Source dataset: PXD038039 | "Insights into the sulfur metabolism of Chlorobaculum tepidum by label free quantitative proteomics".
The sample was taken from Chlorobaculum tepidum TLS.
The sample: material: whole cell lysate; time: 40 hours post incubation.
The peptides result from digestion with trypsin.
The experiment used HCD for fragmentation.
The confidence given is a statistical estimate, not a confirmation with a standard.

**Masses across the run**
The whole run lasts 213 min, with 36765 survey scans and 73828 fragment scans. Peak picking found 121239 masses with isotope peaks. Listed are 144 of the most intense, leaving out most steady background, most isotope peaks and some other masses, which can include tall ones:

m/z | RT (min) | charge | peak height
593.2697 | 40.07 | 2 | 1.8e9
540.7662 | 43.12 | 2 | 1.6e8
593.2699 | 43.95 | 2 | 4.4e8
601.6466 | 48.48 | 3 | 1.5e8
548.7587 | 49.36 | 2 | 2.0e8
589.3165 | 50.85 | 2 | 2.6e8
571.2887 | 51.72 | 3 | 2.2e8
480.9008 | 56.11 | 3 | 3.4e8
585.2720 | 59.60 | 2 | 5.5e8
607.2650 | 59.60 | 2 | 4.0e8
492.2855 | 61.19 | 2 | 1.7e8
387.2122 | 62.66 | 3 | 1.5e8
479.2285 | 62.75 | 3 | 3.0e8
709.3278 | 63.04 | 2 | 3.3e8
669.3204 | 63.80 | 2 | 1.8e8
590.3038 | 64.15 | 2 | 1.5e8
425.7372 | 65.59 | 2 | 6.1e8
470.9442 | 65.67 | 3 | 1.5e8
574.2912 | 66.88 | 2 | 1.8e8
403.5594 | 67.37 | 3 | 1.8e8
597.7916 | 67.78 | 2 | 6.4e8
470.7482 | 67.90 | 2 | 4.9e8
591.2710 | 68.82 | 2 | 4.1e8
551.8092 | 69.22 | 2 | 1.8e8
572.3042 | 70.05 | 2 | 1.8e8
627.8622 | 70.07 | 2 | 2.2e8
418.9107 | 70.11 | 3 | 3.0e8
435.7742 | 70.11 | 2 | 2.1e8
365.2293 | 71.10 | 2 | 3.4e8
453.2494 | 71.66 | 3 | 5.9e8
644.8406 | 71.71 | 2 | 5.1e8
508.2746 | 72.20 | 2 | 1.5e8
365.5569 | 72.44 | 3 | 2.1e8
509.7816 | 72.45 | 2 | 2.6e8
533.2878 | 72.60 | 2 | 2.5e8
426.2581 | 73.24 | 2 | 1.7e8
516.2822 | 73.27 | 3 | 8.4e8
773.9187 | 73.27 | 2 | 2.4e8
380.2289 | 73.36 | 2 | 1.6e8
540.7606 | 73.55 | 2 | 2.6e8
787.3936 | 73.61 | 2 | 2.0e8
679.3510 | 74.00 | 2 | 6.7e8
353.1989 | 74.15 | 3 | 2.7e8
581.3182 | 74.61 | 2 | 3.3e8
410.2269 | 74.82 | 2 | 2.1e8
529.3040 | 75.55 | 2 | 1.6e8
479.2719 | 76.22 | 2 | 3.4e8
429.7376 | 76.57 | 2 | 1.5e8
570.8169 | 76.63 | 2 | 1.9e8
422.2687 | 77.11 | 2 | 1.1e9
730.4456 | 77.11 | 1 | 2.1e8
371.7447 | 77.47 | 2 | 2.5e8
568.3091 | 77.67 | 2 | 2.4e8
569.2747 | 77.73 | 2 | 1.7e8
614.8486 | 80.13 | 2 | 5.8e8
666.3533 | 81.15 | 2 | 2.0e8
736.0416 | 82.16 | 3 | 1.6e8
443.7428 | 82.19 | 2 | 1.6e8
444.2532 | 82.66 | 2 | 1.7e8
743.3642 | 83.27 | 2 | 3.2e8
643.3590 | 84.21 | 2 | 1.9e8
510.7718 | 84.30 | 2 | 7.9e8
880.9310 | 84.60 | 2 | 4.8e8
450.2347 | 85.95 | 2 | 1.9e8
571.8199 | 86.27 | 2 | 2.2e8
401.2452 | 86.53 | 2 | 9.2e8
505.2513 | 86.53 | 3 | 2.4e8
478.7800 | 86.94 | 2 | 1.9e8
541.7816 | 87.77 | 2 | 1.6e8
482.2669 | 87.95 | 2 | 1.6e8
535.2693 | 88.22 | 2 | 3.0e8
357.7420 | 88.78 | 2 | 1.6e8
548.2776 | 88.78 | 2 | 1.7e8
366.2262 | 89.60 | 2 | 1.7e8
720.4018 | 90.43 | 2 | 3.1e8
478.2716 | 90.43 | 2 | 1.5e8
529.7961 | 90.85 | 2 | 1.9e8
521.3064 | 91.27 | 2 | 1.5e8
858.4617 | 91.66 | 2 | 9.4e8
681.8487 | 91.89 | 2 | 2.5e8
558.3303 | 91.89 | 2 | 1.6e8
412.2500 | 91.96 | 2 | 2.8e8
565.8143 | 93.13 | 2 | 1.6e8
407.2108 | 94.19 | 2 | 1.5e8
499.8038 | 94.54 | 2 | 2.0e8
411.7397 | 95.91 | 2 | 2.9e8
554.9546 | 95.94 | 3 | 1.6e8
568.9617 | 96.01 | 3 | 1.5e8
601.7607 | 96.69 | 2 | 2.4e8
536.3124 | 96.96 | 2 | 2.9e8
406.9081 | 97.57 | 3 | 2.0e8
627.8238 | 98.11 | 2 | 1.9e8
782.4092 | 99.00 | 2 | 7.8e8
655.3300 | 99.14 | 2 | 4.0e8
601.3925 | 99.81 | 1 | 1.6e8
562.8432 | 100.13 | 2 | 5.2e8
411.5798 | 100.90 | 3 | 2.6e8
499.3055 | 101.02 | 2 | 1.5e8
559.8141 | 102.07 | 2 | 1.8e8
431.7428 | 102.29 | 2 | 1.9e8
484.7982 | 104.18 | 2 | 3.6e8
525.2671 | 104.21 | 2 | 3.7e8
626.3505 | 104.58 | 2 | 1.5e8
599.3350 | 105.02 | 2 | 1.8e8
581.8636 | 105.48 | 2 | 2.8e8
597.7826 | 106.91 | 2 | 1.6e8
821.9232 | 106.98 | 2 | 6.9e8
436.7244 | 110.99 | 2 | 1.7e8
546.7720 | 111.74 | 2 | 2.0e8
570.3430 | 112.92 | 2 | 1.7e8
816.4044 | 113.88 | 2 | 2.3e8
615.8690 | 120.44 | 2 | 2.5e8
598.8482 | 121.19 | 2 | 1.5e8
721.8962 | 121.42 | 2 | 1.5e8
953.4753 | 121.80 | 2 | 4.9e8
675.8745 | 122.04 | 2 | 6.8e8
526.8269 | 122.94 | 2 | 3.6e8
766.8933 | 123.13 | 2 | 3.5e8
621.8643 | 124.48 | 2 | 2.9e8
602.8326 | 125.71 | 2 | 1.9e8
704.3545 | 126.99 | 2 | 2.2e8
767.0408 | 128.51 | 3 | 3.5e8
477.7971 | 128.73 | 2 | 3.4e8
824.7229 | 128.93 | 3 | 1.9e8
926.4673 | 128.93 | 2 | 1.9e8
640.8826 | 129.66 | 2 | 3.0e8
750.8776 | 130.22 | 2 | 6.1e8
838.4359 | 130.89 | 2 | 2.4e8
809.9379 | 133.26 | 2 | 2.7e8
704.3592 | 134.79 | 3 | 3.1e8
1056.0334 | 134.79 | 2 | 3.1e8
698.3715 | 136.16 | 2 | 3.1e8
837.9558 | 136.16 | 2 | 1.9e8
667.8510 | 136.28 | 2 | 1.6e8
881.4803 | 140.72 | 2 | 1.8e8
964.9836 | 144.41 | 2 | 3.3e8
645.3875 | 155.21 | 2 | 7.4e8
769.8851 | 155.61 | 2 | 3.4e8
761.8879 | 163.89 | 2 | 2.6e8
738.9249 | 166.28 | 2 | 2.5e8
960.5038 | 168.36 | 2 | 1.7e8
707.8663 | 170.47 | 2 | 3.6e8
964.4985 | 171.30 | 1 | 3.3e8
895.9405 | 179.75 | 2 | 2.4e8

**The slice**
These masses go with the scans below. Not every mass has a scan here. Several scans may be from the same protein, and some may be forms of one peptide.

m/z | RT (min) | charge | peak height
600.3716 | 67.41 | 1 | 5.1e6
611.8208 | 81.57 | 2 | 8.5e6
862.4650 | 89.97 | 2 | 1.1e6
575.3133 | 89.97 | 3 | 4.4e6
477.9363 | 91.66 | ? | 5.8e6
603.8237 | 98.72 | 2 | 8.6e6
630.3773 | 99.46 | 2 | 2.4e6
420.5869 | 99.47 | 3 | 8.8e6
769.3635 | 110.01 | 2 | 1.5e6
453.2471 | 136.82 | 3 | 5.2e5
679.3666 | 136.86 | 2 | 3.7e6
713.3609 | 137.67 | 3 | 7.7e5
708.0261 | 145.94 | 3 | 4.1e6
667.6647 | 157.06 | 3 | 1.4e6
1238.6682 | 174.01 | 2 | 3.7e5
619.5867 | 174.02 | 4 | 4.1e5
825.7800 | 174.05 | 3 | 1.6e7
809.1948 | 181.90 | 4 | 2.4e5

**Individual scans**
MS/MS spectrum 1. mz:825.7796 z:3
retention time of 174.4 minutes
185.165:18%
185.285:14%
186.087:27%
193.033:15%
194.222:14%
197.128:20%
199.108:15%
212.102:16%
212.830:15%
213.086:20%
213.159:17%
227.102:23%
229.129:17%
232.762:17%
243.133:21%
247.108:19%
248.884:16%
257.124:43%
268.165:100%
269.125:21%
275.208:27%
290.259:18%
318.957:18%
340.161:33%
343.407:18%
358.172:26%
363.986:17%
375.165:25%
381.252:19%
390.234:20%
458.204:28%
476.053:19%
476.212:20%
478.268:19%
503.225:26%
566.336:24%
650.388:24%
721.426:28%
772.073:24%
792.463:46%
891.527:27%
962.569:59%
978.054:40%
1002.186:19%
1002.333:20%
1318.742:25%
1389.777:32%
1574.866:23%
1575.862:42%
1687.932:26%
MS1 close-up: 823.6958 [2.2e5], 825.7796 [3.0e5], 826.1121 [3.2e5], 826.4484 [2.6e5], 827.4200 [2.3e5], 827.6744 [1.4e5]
What each peak is: y2 at 275.208 | y3 at 390.234 | y5 at 650.388 | y6 at 721.426 | y7 at 792.463 | y8 at 891.527 | y9 at 962.569 | y12 at 1318.742 | y13 at 1389.777 | y15 at 1574.866 | y16 at 1687.932 | y19(2+) at 978.054 | b3 at 257.124 | b4 at 358.172 | b4-18 at 340.161 | b5-18 at 503.225 | a3 at 229.129 | internal VL-28 at 185.165 | internal GQ at 186.087 | internal VL at 213.159 | internal EI at 243.133 | internal PAV at 268.165 | internal PAVL at 381.252 | y15 13C at 1575.862
Top candidate: AGQTYPAVLNAANEIAVAAFLDKK
Assignment confidence: 99%
Lower-ranked matches: nothing close
From: 1-deoxy-D-xylulose 5-phosphate reductoisomerase (dxr, Q8KG43)

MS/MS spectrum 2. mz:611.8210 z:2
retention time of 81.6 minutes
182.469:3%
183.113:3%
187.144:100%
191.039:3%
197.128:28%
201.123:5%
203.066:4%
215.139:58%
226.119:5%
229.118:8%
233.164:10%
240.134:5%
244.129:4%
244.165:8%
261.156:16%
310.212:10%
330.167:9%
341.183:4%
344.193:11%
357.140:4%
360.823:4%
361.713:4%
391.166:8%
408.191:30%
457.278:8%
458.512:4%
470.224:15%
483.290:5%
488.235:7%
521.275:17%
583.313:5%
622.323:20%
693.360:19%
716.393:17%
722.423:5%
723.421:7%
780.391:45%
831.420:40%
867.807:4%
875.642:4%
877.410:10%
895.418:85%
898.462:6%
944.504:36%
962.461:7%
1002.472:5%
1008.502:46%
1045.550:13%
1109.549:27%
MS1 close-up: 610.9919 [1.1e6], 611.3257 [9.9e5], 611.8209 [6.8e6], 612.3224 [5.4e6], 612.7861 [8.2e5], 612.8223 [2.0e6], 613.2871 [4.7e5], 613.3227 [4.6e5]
What each peak is: y2 at 261.156 | y3 at 408.191 | y4 at 521.275 | y5 at 622.323 | y6 at 693.360 | y7 at 780.391 | y8 at 895.418 | y9 at 1008.502 | y10 at 1109.549 | b2 at 215.139 | y2-17 at 244.129 | y3-64 at 344.193 | y3-17 at 391.166 | y4-64 at 457.278 | y7-64 at 716.393 | y8-64 at 831.420 | y8-18 at 877.410 | y9-64 at 944.504 | y10-64 at 1045.550 | b2-18 at 197.128 | b3-18 at 310.212 | b6-18 at 583.313 | a2 at 187.144 | internal ID-28 at 201.123 | internal DS at 203.066 | internal ID at 229.118 | internal TID at 330.167
Top candidate: ITIDSATLM(+15.99)NK
Assignment confidence: 99%
Lower-ranked matches: nothing close
From: 1-deoxy-D-xylulose 5-phosphate reductoisomerase (dxr, Q8KG43)

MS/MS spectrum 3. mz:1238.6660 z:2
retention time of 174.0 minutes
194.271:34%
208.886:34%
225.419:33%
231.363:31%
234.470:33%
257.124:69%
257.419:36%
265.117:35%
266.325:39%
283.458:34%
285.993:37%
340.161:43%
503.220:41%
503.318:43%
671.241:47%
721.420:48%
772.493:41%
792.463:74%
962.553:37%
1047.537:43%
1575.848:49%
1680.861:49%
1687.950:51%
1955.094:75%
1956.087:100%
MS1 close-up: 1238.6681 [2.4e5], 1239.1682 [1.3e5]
What each peak is: y4 at 503.318 | y6 at 721.420 | y7 at 792.463 | y9 at 962.553 | y16 at 1687.950 | y19 at 1955.094 | b3 at 257.124 | b4-18 at 340.161 | b5-18 at 503.220 | internal TY at 265.117 | y19 13C at 1956.087
Top candidate: AGQTYPAVLNAANEIAVAAFLDKK with an M+1 precursor
Assignment confidence: 90%
Lower-ranked matches: nothing close
From: 1-deoxy-D-xylulose 5-phosphate reductoisomerase (dxr, Q8KG43)

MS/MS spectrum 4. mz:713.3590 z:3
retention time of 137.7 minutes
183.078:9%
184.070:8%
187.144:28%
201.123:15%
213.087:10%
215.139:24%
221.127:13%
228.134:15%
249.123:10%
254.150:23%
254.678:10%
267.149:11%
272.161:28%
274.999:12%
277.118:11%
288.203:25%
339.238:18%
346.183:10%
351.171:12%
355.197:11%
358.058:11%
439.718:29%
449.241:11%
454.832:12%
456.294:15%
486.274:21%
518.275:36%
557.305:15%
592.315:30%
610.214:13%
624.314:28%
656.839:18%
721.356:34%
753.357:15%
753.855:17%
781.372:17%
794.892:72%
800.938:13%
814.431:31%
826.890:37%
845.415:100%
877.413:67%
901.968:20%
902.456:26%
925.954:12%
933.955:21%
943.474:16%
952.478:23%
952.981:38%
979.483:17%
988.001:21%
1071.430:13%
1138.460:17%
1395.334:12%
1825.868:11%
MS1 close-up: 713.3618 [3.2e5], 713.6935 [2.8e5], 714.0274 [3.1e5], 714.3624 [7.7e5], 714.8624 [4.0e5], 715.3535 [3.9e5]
What each peak is: y2 at 288.203 | y4 at 456.294 | y8(2+) at 518.275 | y10(2+) at 624.314 | y12(2+) at 753.357 | y13(2+) at 826.890 | y14(2+) at 877.413 | y15(2+) at 933.955 | b3 at 272.161 | y8-64(2+) at 486.274 | y10-64(2+) at 592.315 | y12-64(2+) at 721.356 | y13-64(2+) at 794.892 | y14-64(2+) at 845.415 | b3-18 at 254.150 | y12(2+) 13C at 753.855
Top candidate: VATLTFEEPDM(+15.99)ERFPALR
Assignment confidence: 90%
Lower-ranked matches: nothing close
From: 1-deoxy-D-xylulose 5-phosphate reductoisomerase (dxr, Q8KG43)

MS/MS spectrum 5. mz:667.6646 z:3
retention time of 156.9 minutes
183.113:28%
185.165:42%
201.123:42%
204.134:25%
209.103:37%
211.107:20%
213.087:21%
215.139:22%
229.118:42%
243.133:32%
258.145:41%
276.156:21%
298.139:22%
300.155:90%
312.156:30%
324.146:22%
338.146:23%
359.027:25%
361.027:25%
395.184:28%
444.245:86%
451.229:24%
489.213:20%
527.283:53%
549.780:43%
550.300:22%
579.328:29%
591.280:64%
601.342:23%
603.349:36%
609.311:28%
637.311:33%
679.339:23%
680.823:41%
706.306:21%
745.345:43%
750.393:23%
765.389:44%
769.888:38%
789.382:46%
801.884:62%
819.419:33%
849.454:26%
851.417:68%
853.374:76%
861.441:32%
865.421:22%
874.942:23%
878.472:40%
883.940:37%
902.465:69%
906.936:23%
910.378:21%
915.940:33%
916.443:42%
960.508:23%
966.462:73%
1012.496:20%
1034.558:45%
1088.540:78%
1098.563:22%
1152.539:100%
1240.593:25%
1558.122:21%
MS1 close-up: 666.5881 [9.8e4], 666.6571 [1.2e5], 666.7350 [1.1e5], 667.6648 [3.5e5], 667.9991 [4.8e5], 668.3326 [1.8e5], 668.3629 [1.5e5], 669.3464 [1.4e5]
What each peak is: y2 at 276.156 | y4 at 444.245 | y5 at 591.280 | y6 at 706.306 | y7 at 853.374 | y8 at 966.462 | y9 at 1152.539 | y11(2+) at 680.823 | y12(2+) at 745.345 | y13(2+) at 801.884 | y14(2+) at 851.417 | y15(2+) at 915.940 | b3 at 300.155 | b8 at 849.454 | y2-18 at 258.145 | y5-64 at 527.283 | y7-64 at 789.382 | y8-64 at 902.465 | y9-64 at 1088.540 | y13-64(2+) at 769.888 | y14-64(2+) at 819.419 | y15-64(2+) at 883.940 | y15-18(2+) at 906.936 | internal PAE at 298.139 | internal EAH at 338.146 | internal AHW at 395.184 | internal IEAH at 451.229 | y15(2+) 13C at 916.443
Top candidate: GLEVIEAHWLFDM(+15.99)PAEK
Assignment confidence: 99%
Lower-ranked matches: nothing close
From: 1-deoxy-D-xylulose 5-phosphate reductoisomerase (dxr, Q8KG43)

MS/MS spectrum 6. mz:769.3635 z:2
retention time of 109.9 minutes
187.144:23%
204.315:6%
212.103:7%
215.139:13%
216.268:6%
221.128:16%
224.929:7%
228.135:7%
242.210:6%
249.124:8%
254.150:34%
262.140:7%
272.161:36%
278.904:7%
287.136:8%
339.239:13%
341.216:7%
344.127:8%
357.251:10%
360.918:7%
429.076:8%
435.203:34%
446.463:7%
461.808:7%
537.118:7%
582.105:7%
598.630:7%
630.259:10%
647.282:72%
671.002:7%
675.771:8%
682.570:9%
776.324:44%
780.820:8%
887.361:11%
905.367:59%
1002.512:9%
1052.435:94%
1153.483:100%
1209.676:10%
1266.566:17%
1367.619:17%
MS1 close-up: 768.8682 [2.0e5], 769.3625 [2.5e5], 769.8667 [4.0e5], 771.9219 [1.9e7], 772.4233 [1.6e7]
What each peak is: y3 at 435.203 | y5 at 647.282 | y6 at 776.324 | y7 at 905.367 | y8 at 1052.435 | y9 at 1153.483 | y10 at 1266.566 | y11 at 1367.619 | b3 at 272.161 | y2-17 at 287.136 | y5-17 at 630.259 | y7-18 at 887.361 | b3-18 at 254.150 | internal TL-28 at 187.144 | internal TL at 215.139 | internal TF-28 at 221.128 | internal TF at 249.124 | internal PDM at 344.127
Top candidate: VATLTFEEPDMER
Assignment confidence: 99%
Lower-ranked matches: nothing close
From: 1-deoxy-D-xylulose 5-phosphate reductoisomerase (dxr, Q8KG43)

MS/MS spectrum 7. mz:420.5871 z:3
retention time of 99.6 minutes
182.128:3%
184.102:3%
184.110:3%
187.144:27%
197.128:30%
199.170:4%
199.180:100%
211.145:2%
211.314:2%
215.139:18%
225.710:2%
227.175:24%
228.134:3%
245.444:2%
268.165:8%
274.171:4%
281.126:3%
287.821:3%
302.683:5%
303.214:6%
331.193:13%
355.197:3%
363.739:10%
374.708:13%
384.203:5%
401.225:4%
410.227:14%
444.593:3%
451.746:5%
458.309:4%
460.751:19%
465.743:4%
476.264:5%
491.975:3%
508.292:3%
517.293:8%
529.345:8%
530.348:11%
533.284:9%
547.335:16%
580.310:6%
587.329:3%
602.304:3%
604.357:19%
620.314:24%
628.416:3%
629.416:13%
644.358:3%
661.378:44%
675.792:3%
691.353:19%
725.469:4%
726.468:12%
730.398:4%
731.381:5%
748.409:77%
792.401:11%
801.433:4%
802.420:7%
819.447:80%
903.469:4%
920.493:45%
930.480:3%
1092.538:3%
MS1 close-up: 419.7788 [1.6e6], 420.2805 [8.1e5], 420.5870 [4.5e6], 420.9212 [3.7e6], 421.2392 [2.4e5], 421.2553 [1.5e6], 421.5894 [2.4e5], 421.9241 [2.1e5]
What each peak is: y2 at 303.214 | y4 at 547.335 | y4(2+) at 274.171 | y5 at 604.357 | y5(2+) at 302.683 | y6 at 661.378 | y6(2+) at 331.193 | y7 at 748.409 | y7(2+) at 374.708 | y8 at 819.447 | y8(2+) at 410.227 | y9 at 920.493 | y9(2+) at 460.751 | y10(2+) at 517.293 | b2 at 227.175 | y5-17 at 587.329 | y7-18 at 730.398 | y7-17 at 731.381 | y8-18 at 801.433 | y8-17 at 802.420 | y8-18(2+) at 401.225 | y9-17 at 903.469 | y9-18(2+) at 451.746 | y10-18(2+) at 508.292 | a2 at 199.180 | internal LT-28 at 187.144 | internal LT-18 at 197.128 | internal LT at 215.139
Top candidate: IILTASGGPFRK
Assignment confidence: 99%
Lower-ranked matches: nothing close
From: 1-deoxy-D-xylulose 5-phosphate reductoisomerase (dxr, Q8KG43)

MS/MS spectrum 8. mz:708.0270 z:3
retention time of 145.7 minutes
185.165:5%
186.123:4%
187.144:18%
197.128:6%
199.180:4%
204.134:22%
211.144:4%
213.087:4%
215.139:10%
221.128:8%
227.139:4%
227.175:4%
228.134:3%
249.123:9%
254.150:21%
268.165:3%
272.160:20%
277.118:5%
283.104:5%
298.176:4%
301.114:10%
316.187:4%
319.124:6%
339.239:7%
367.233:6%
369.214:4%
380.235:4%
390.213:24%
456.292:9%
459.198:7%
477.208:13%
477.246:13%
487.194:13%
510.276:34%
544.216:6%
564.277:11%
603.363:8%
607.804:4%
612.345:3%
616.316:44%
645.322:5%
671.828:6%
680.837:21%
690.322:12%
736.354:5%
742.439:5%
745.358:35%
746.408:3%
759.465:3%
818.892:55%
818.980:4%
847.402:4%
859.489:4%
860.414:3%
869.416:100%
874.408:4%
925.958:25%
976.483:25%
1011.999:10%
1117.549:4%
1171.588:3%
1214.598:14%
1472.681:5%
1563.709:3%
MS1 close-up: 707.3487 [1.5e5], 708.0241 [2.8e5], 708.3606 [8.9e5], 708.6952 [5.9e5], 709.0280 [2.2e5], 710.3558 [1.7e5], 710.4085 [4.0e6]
Compared with scan 4, this peptide measures about 16.00 Da lighter. The peaks in common include that scan's b3 and y4. Shifted by that mass, divided by the ion's charge: that scan's y8(2+) to 510.276, y10(2+) to 616.316, y12(2+) to 745.358, y13(2+) to 818.892, y14(2+) to 869.416.
What each peak is: y4 at 456.292 | y5 at 603.363 | y6 at 759.465 | y6(2+) at 380.235 | y8(2+) at 510.276 | y10(2+) at 616.316 | y11(2+) at 680.837 | y12(2+) at 745.358 | y13(2+) at 818.892 | y14(2+) at 869.416 | y15(2+) at 925.958 | y16(2+) at 976.483 | y17(2+) at 1011.999 | b3 at 272.160 | y6-17 at 742.439 | y9-17 at 1117.549 | y10-17 at 1214.598 | y10-17(2+) at 607.804 | y11-18(2+) at 671.828 | y12-17 at 1472.681 | y12-18(2+) at 736.354 | y14-18(2+) at 860.414 | b3-18 at 254.150 | b4-18 at 367.233 | internal TL-28 at 187.144 | internal TL-18 at 197.128 | internal PD at 213.087 | internal TL at 215.139 | internal TF-28 at 221.128 | internal TF at 249.123 | internal FE at 277.118 | internal TLT-18 at 298.176 | internal TLT at 316.187
Top candidate: VATLTFEEPDMERFPALR
Assignment confidence: 99%
Lower-ranked matches: nothing close
From: 1-deoxy-D-xylulose 5-phosphate reductoisomerase (dxr, Q8KG43)

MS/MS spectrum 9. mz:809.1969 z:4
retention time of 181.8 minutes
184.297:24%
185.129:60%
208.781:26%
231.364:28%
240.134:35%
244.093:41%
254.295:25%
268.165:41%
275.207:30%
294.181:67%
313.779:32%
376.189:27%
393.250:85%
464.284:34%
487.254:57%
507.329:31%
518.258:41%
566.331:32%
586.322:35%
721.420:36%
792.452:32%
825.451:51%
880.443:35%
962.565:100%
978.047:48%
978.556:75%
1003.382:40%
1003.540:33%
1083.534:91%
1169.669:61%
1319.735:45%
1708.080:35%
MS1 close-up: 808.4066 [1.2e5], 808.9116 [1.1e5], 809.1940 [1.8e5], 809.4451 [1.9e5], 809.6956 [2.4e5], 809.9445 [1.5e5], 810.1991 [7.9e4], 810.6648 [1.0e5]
Relative to scan 1, this peptide measures about 758.44 Da heavier. Shared peaks include that scan's y2, y6, y7, y9 and y19(2+).
What each peak is: y2 at 275.207 | y6 at 721.420 | y7 at 792.452 | y9 at 962.565 | y19(2+) at 978.047 | b2 at 185.129 | b5 at 518.258 | internal PAV at 268.165 | internal PAVLNA at 566.331 | y19(2+) 13C at 978.556
Top candidate: LAFDALKAGQTYPAVLNAANEIAVAAFLDKK
Assignment confidence: 60%
Lower-ranked matches: nothing close
From: 1-deoxy-D-xylulose 5-phosphate reductoisomerase (dxr, Q8KG43), if the peptide is right

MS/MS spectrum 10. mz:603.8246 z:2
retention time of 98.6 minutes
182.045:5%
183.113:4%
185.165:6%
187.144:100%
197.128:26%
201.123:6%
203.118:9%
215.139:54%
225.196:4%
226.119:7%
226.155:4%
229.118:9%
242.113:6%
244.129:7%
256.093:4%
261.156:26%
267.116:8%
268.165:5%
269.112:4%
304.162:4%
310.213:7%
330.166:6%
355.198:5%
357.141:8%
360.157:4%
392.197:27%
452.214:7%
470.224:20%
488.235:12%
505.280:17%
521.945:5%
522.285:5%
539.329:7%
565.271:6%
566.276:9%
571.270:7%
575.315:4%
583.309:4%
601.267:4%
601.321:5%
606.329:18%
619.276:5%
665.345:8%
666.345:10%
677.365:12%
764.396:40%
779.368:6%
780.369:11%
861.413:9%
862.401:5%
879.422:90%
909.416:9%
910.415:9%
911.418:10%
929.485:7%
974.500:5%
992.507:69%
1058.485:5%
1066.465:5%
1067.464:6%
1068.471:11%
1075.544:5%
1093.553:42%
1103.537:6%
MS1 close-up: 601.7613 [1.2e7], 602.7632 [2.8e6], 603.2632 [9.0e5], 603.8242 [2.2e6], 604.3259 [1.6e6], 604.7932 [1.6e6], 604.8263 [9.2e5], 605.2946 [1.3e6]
Against scan 2, the neutral mass is about 15.99 Da lighter. Shared peaks include that scan's b2 and y2. Shifted by that mass: scan 2's y3 to 392.197, y4 to 505.280, y5 to 606.329, y6 to 677.365, y7 to 764.396.
What each peak is: y2 at 261.156 | y3 at 392.197 | y4 at 505.280 | y5 at 606.329 | y6 at 677.365 | y7 at 764.396 | y8 at 879.422 | y9 at 992.507 | y10 at 1093.553 | b2 at 215.139 | b6 at 601.321 | y2-17 at 244.129 | y8-18 at 861.413 | y8-17 at 862.401 | y9-18 at 974.500 | y10-18 at 1075.544 | b2-18 at 197.128 | b3-18 at 310.213 | b6-18 at 583.309 | a2 at 187.144 | internal ID-28 at 201.123 | internal ID at 229.118 | internal TID at 330.166
Top candidate: ITIDSATLMNK
Assignment confidence: 99%
Lower-ranked matches: nothing close
From: 1-deoxy-D-xylulose 5-phosphate reductoisomerase (dxr, Q8KG43)

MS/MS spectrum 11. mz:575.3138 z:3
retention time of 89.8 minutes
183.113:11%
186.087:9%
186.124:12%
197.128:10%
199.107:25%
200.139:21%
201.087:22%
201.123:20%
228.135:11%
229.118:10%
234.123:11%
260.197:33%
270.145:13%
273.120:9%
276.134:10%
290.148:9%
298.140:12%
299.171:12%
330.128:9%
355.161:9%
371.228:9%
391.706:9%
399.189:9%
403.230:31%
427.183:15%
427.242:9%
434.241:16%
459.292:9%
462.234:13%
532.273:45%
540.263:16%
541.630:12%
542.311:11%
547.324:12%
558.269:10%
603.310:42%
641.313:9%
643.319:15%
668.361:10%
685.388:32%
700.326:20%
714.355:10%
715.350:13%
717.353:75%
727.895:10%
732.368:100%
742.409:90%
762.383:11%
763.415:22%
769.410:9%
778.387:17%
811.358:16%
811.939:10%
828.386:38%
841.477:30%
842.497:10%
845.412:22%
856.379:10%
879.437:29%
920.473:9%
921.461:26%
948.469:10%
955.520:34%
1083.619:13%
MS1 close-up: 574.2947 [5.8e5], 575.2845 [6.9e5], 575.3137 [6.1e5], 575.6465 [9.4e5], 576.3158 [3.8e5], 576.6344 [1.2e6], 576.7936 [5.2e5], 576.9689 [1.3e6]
What each peak is: y2 at 260.197 | y4 at 459.292 | y6 at 685.388 | y7 at 742.409 | y8 at 841.477 | y9 at 955.520 | y10 at 1083.619 | y10(2+) at 542.311 | y13(2+) at 727.895 | y14(2+) at 763.415 | y15(2+) at 811.939 | y15(3+) at 541.630 | b2 at 199.107 | b3 at 270.145 | b4 at 399.189 | b6 at 641.313 | b7 at 769.410 | y6-17 at 668.361 | internal PAE at 298.140 | internal AEE at 330.128 | internal PEQ at 355.161 | internal ELK at 371.228 | internal PAEE at 427.183 | internal PAEEL at 540.263
Top candidate: TPAEELKNVGPEQALK
Assignment confidence: 99%
Lower-ranked matches: nothing close
From: 1-deoxy-D-xylulose 5-phosphate reductoisomerase (dxr, Q8KG43)
Apparently also in the isolation window: KPFNSSAFQNAELDR (3+), giving y2 at 290.148 | y3 at 403.230 | y4 at 532.273 | y5 at 603.310 | y6 at 717.353 | b7 at 732.368 | y7 at 845.412 | b8 at 879.437

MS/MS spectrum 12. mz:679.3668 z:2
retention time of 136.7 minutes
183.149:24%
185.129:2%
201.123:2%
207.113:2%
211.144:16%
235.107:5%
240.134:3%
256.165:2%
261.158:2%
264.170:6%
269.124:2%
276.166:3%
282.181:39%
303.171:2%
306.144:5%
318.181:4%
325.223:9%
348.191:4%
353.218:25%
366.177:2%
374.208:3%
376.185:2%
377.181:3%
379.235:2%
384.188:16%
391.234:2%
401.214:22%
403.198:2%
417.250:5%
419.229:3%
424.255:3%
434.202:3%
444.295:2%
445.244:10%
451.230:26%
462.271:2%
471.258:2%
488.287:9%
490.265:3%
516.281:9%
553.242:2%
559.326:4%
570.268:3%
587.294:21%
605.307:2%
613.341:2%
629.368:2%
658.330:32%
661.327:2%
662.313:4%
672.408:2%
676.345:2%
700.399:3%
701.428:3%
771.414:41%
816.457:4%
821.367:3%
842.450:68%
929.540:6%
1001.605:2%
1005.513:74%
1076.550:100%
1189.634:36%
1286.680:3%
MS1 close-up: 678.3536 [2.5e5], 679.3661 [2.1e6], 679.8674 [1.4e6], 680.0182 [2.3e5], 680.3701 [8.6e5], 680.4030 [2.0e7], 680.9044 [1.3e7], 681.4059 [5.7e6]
What each peak is: y3 at 401.214 | y4 at 587.294 | y5 at 658.330 | y6 at 771.414 | y7 at 842.450 | y8 at 1005.513 | y9 at 1076.550 | y10 at 1189.634 | y11 at 1286.680 | b3 at 282.181 | b4 at 353.218 | b5 at 516.281 | b7 at 700.399 | y3-17 at 384.188 | y4-17 at 570.268 | b3-18 at 264.170 | a4 at 325.223 | a5 at 488.287 | a7 at 672.408 | internal PI-28 at 183.149 | internal IA at 185.129 | internal AY-28 at 207.113 | internal PI at 211.144 | internal AY at 235.107 | internal ALA at 256.165 | internal AYA at 306.144 | internal IAY at 348.191 | internal IAYA at 419.229 | internal PIAY at 445.244 | internal PIAYAL at 629.368
Top candidate: APIAYALAWPER
Assignment confidence: 99%
Lower-ranked matches: nothing close
From: 1-deoxy-D-xylulose 5-phosphate reductoisomerase (dxr, Q8KG43)

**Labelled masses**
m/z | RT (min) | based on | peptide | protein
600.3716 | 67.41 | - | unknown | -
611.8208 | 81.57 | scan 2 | ITIDSATLM(+15.99)NK | dxr
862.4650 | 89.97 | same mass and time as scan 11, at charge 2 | TPAEELKNVGPEQALK | dxr
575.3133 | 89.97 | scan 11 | TPAEELKNVGPEQALK | dxr
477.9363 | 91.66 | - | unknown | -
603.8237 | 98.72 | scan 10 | ITIDSATLMNK | dxr
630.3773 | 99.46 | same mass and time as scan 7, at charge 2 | IILTASGGPFRK | dxr
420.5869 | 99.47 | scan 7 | IILTASGGPFRK | dxr
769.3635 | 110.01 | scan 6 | VATLTFEEPDMER | dxr
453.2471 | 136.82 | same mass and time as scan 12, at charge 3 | APIAYALAWPER | dxr
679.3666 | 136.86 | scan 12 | APIAYALAWPER | dxr
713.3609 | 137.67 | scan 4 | VATLTFEEPDM(+15.99)ERFPALR | dxr
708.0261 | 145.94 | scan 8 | VATLTFEEPDMERFPALR | dxr
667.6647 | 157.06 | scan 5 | GLEVIEAHWLFDM(+15.99)PAEK | dxr
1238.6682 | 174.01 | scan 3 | AGQTYPAVLNAANEIAVAAFLDKK with an M+1 precursor | dxr
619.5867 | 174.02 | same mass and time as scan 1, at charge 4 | AGQTYPAVLNAANEIAVAAFLDKK | dxr
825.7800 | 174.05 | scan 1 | AGQTYPAVLNAANEIAVAAFLDKK | dxr
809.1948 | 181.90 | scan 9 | LAFDALKAGQTYPAVLNAANEIAVAAFLDKK (uncertain) | dxr, if the peptide is right

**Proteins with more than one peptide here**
- Scans 1, 2, 3, 4, 5, 6, 7, 8, 10, 11 and 12: 8 peptides of 1-deoxy-D-xylulose 5-phosphate reductoisomerase (dxr, Q8KG43). These scans cover residues 169-196, 206-233, 266-277, 290-307 and 315-338 of its 382 residues. Scan 9 may belong here too.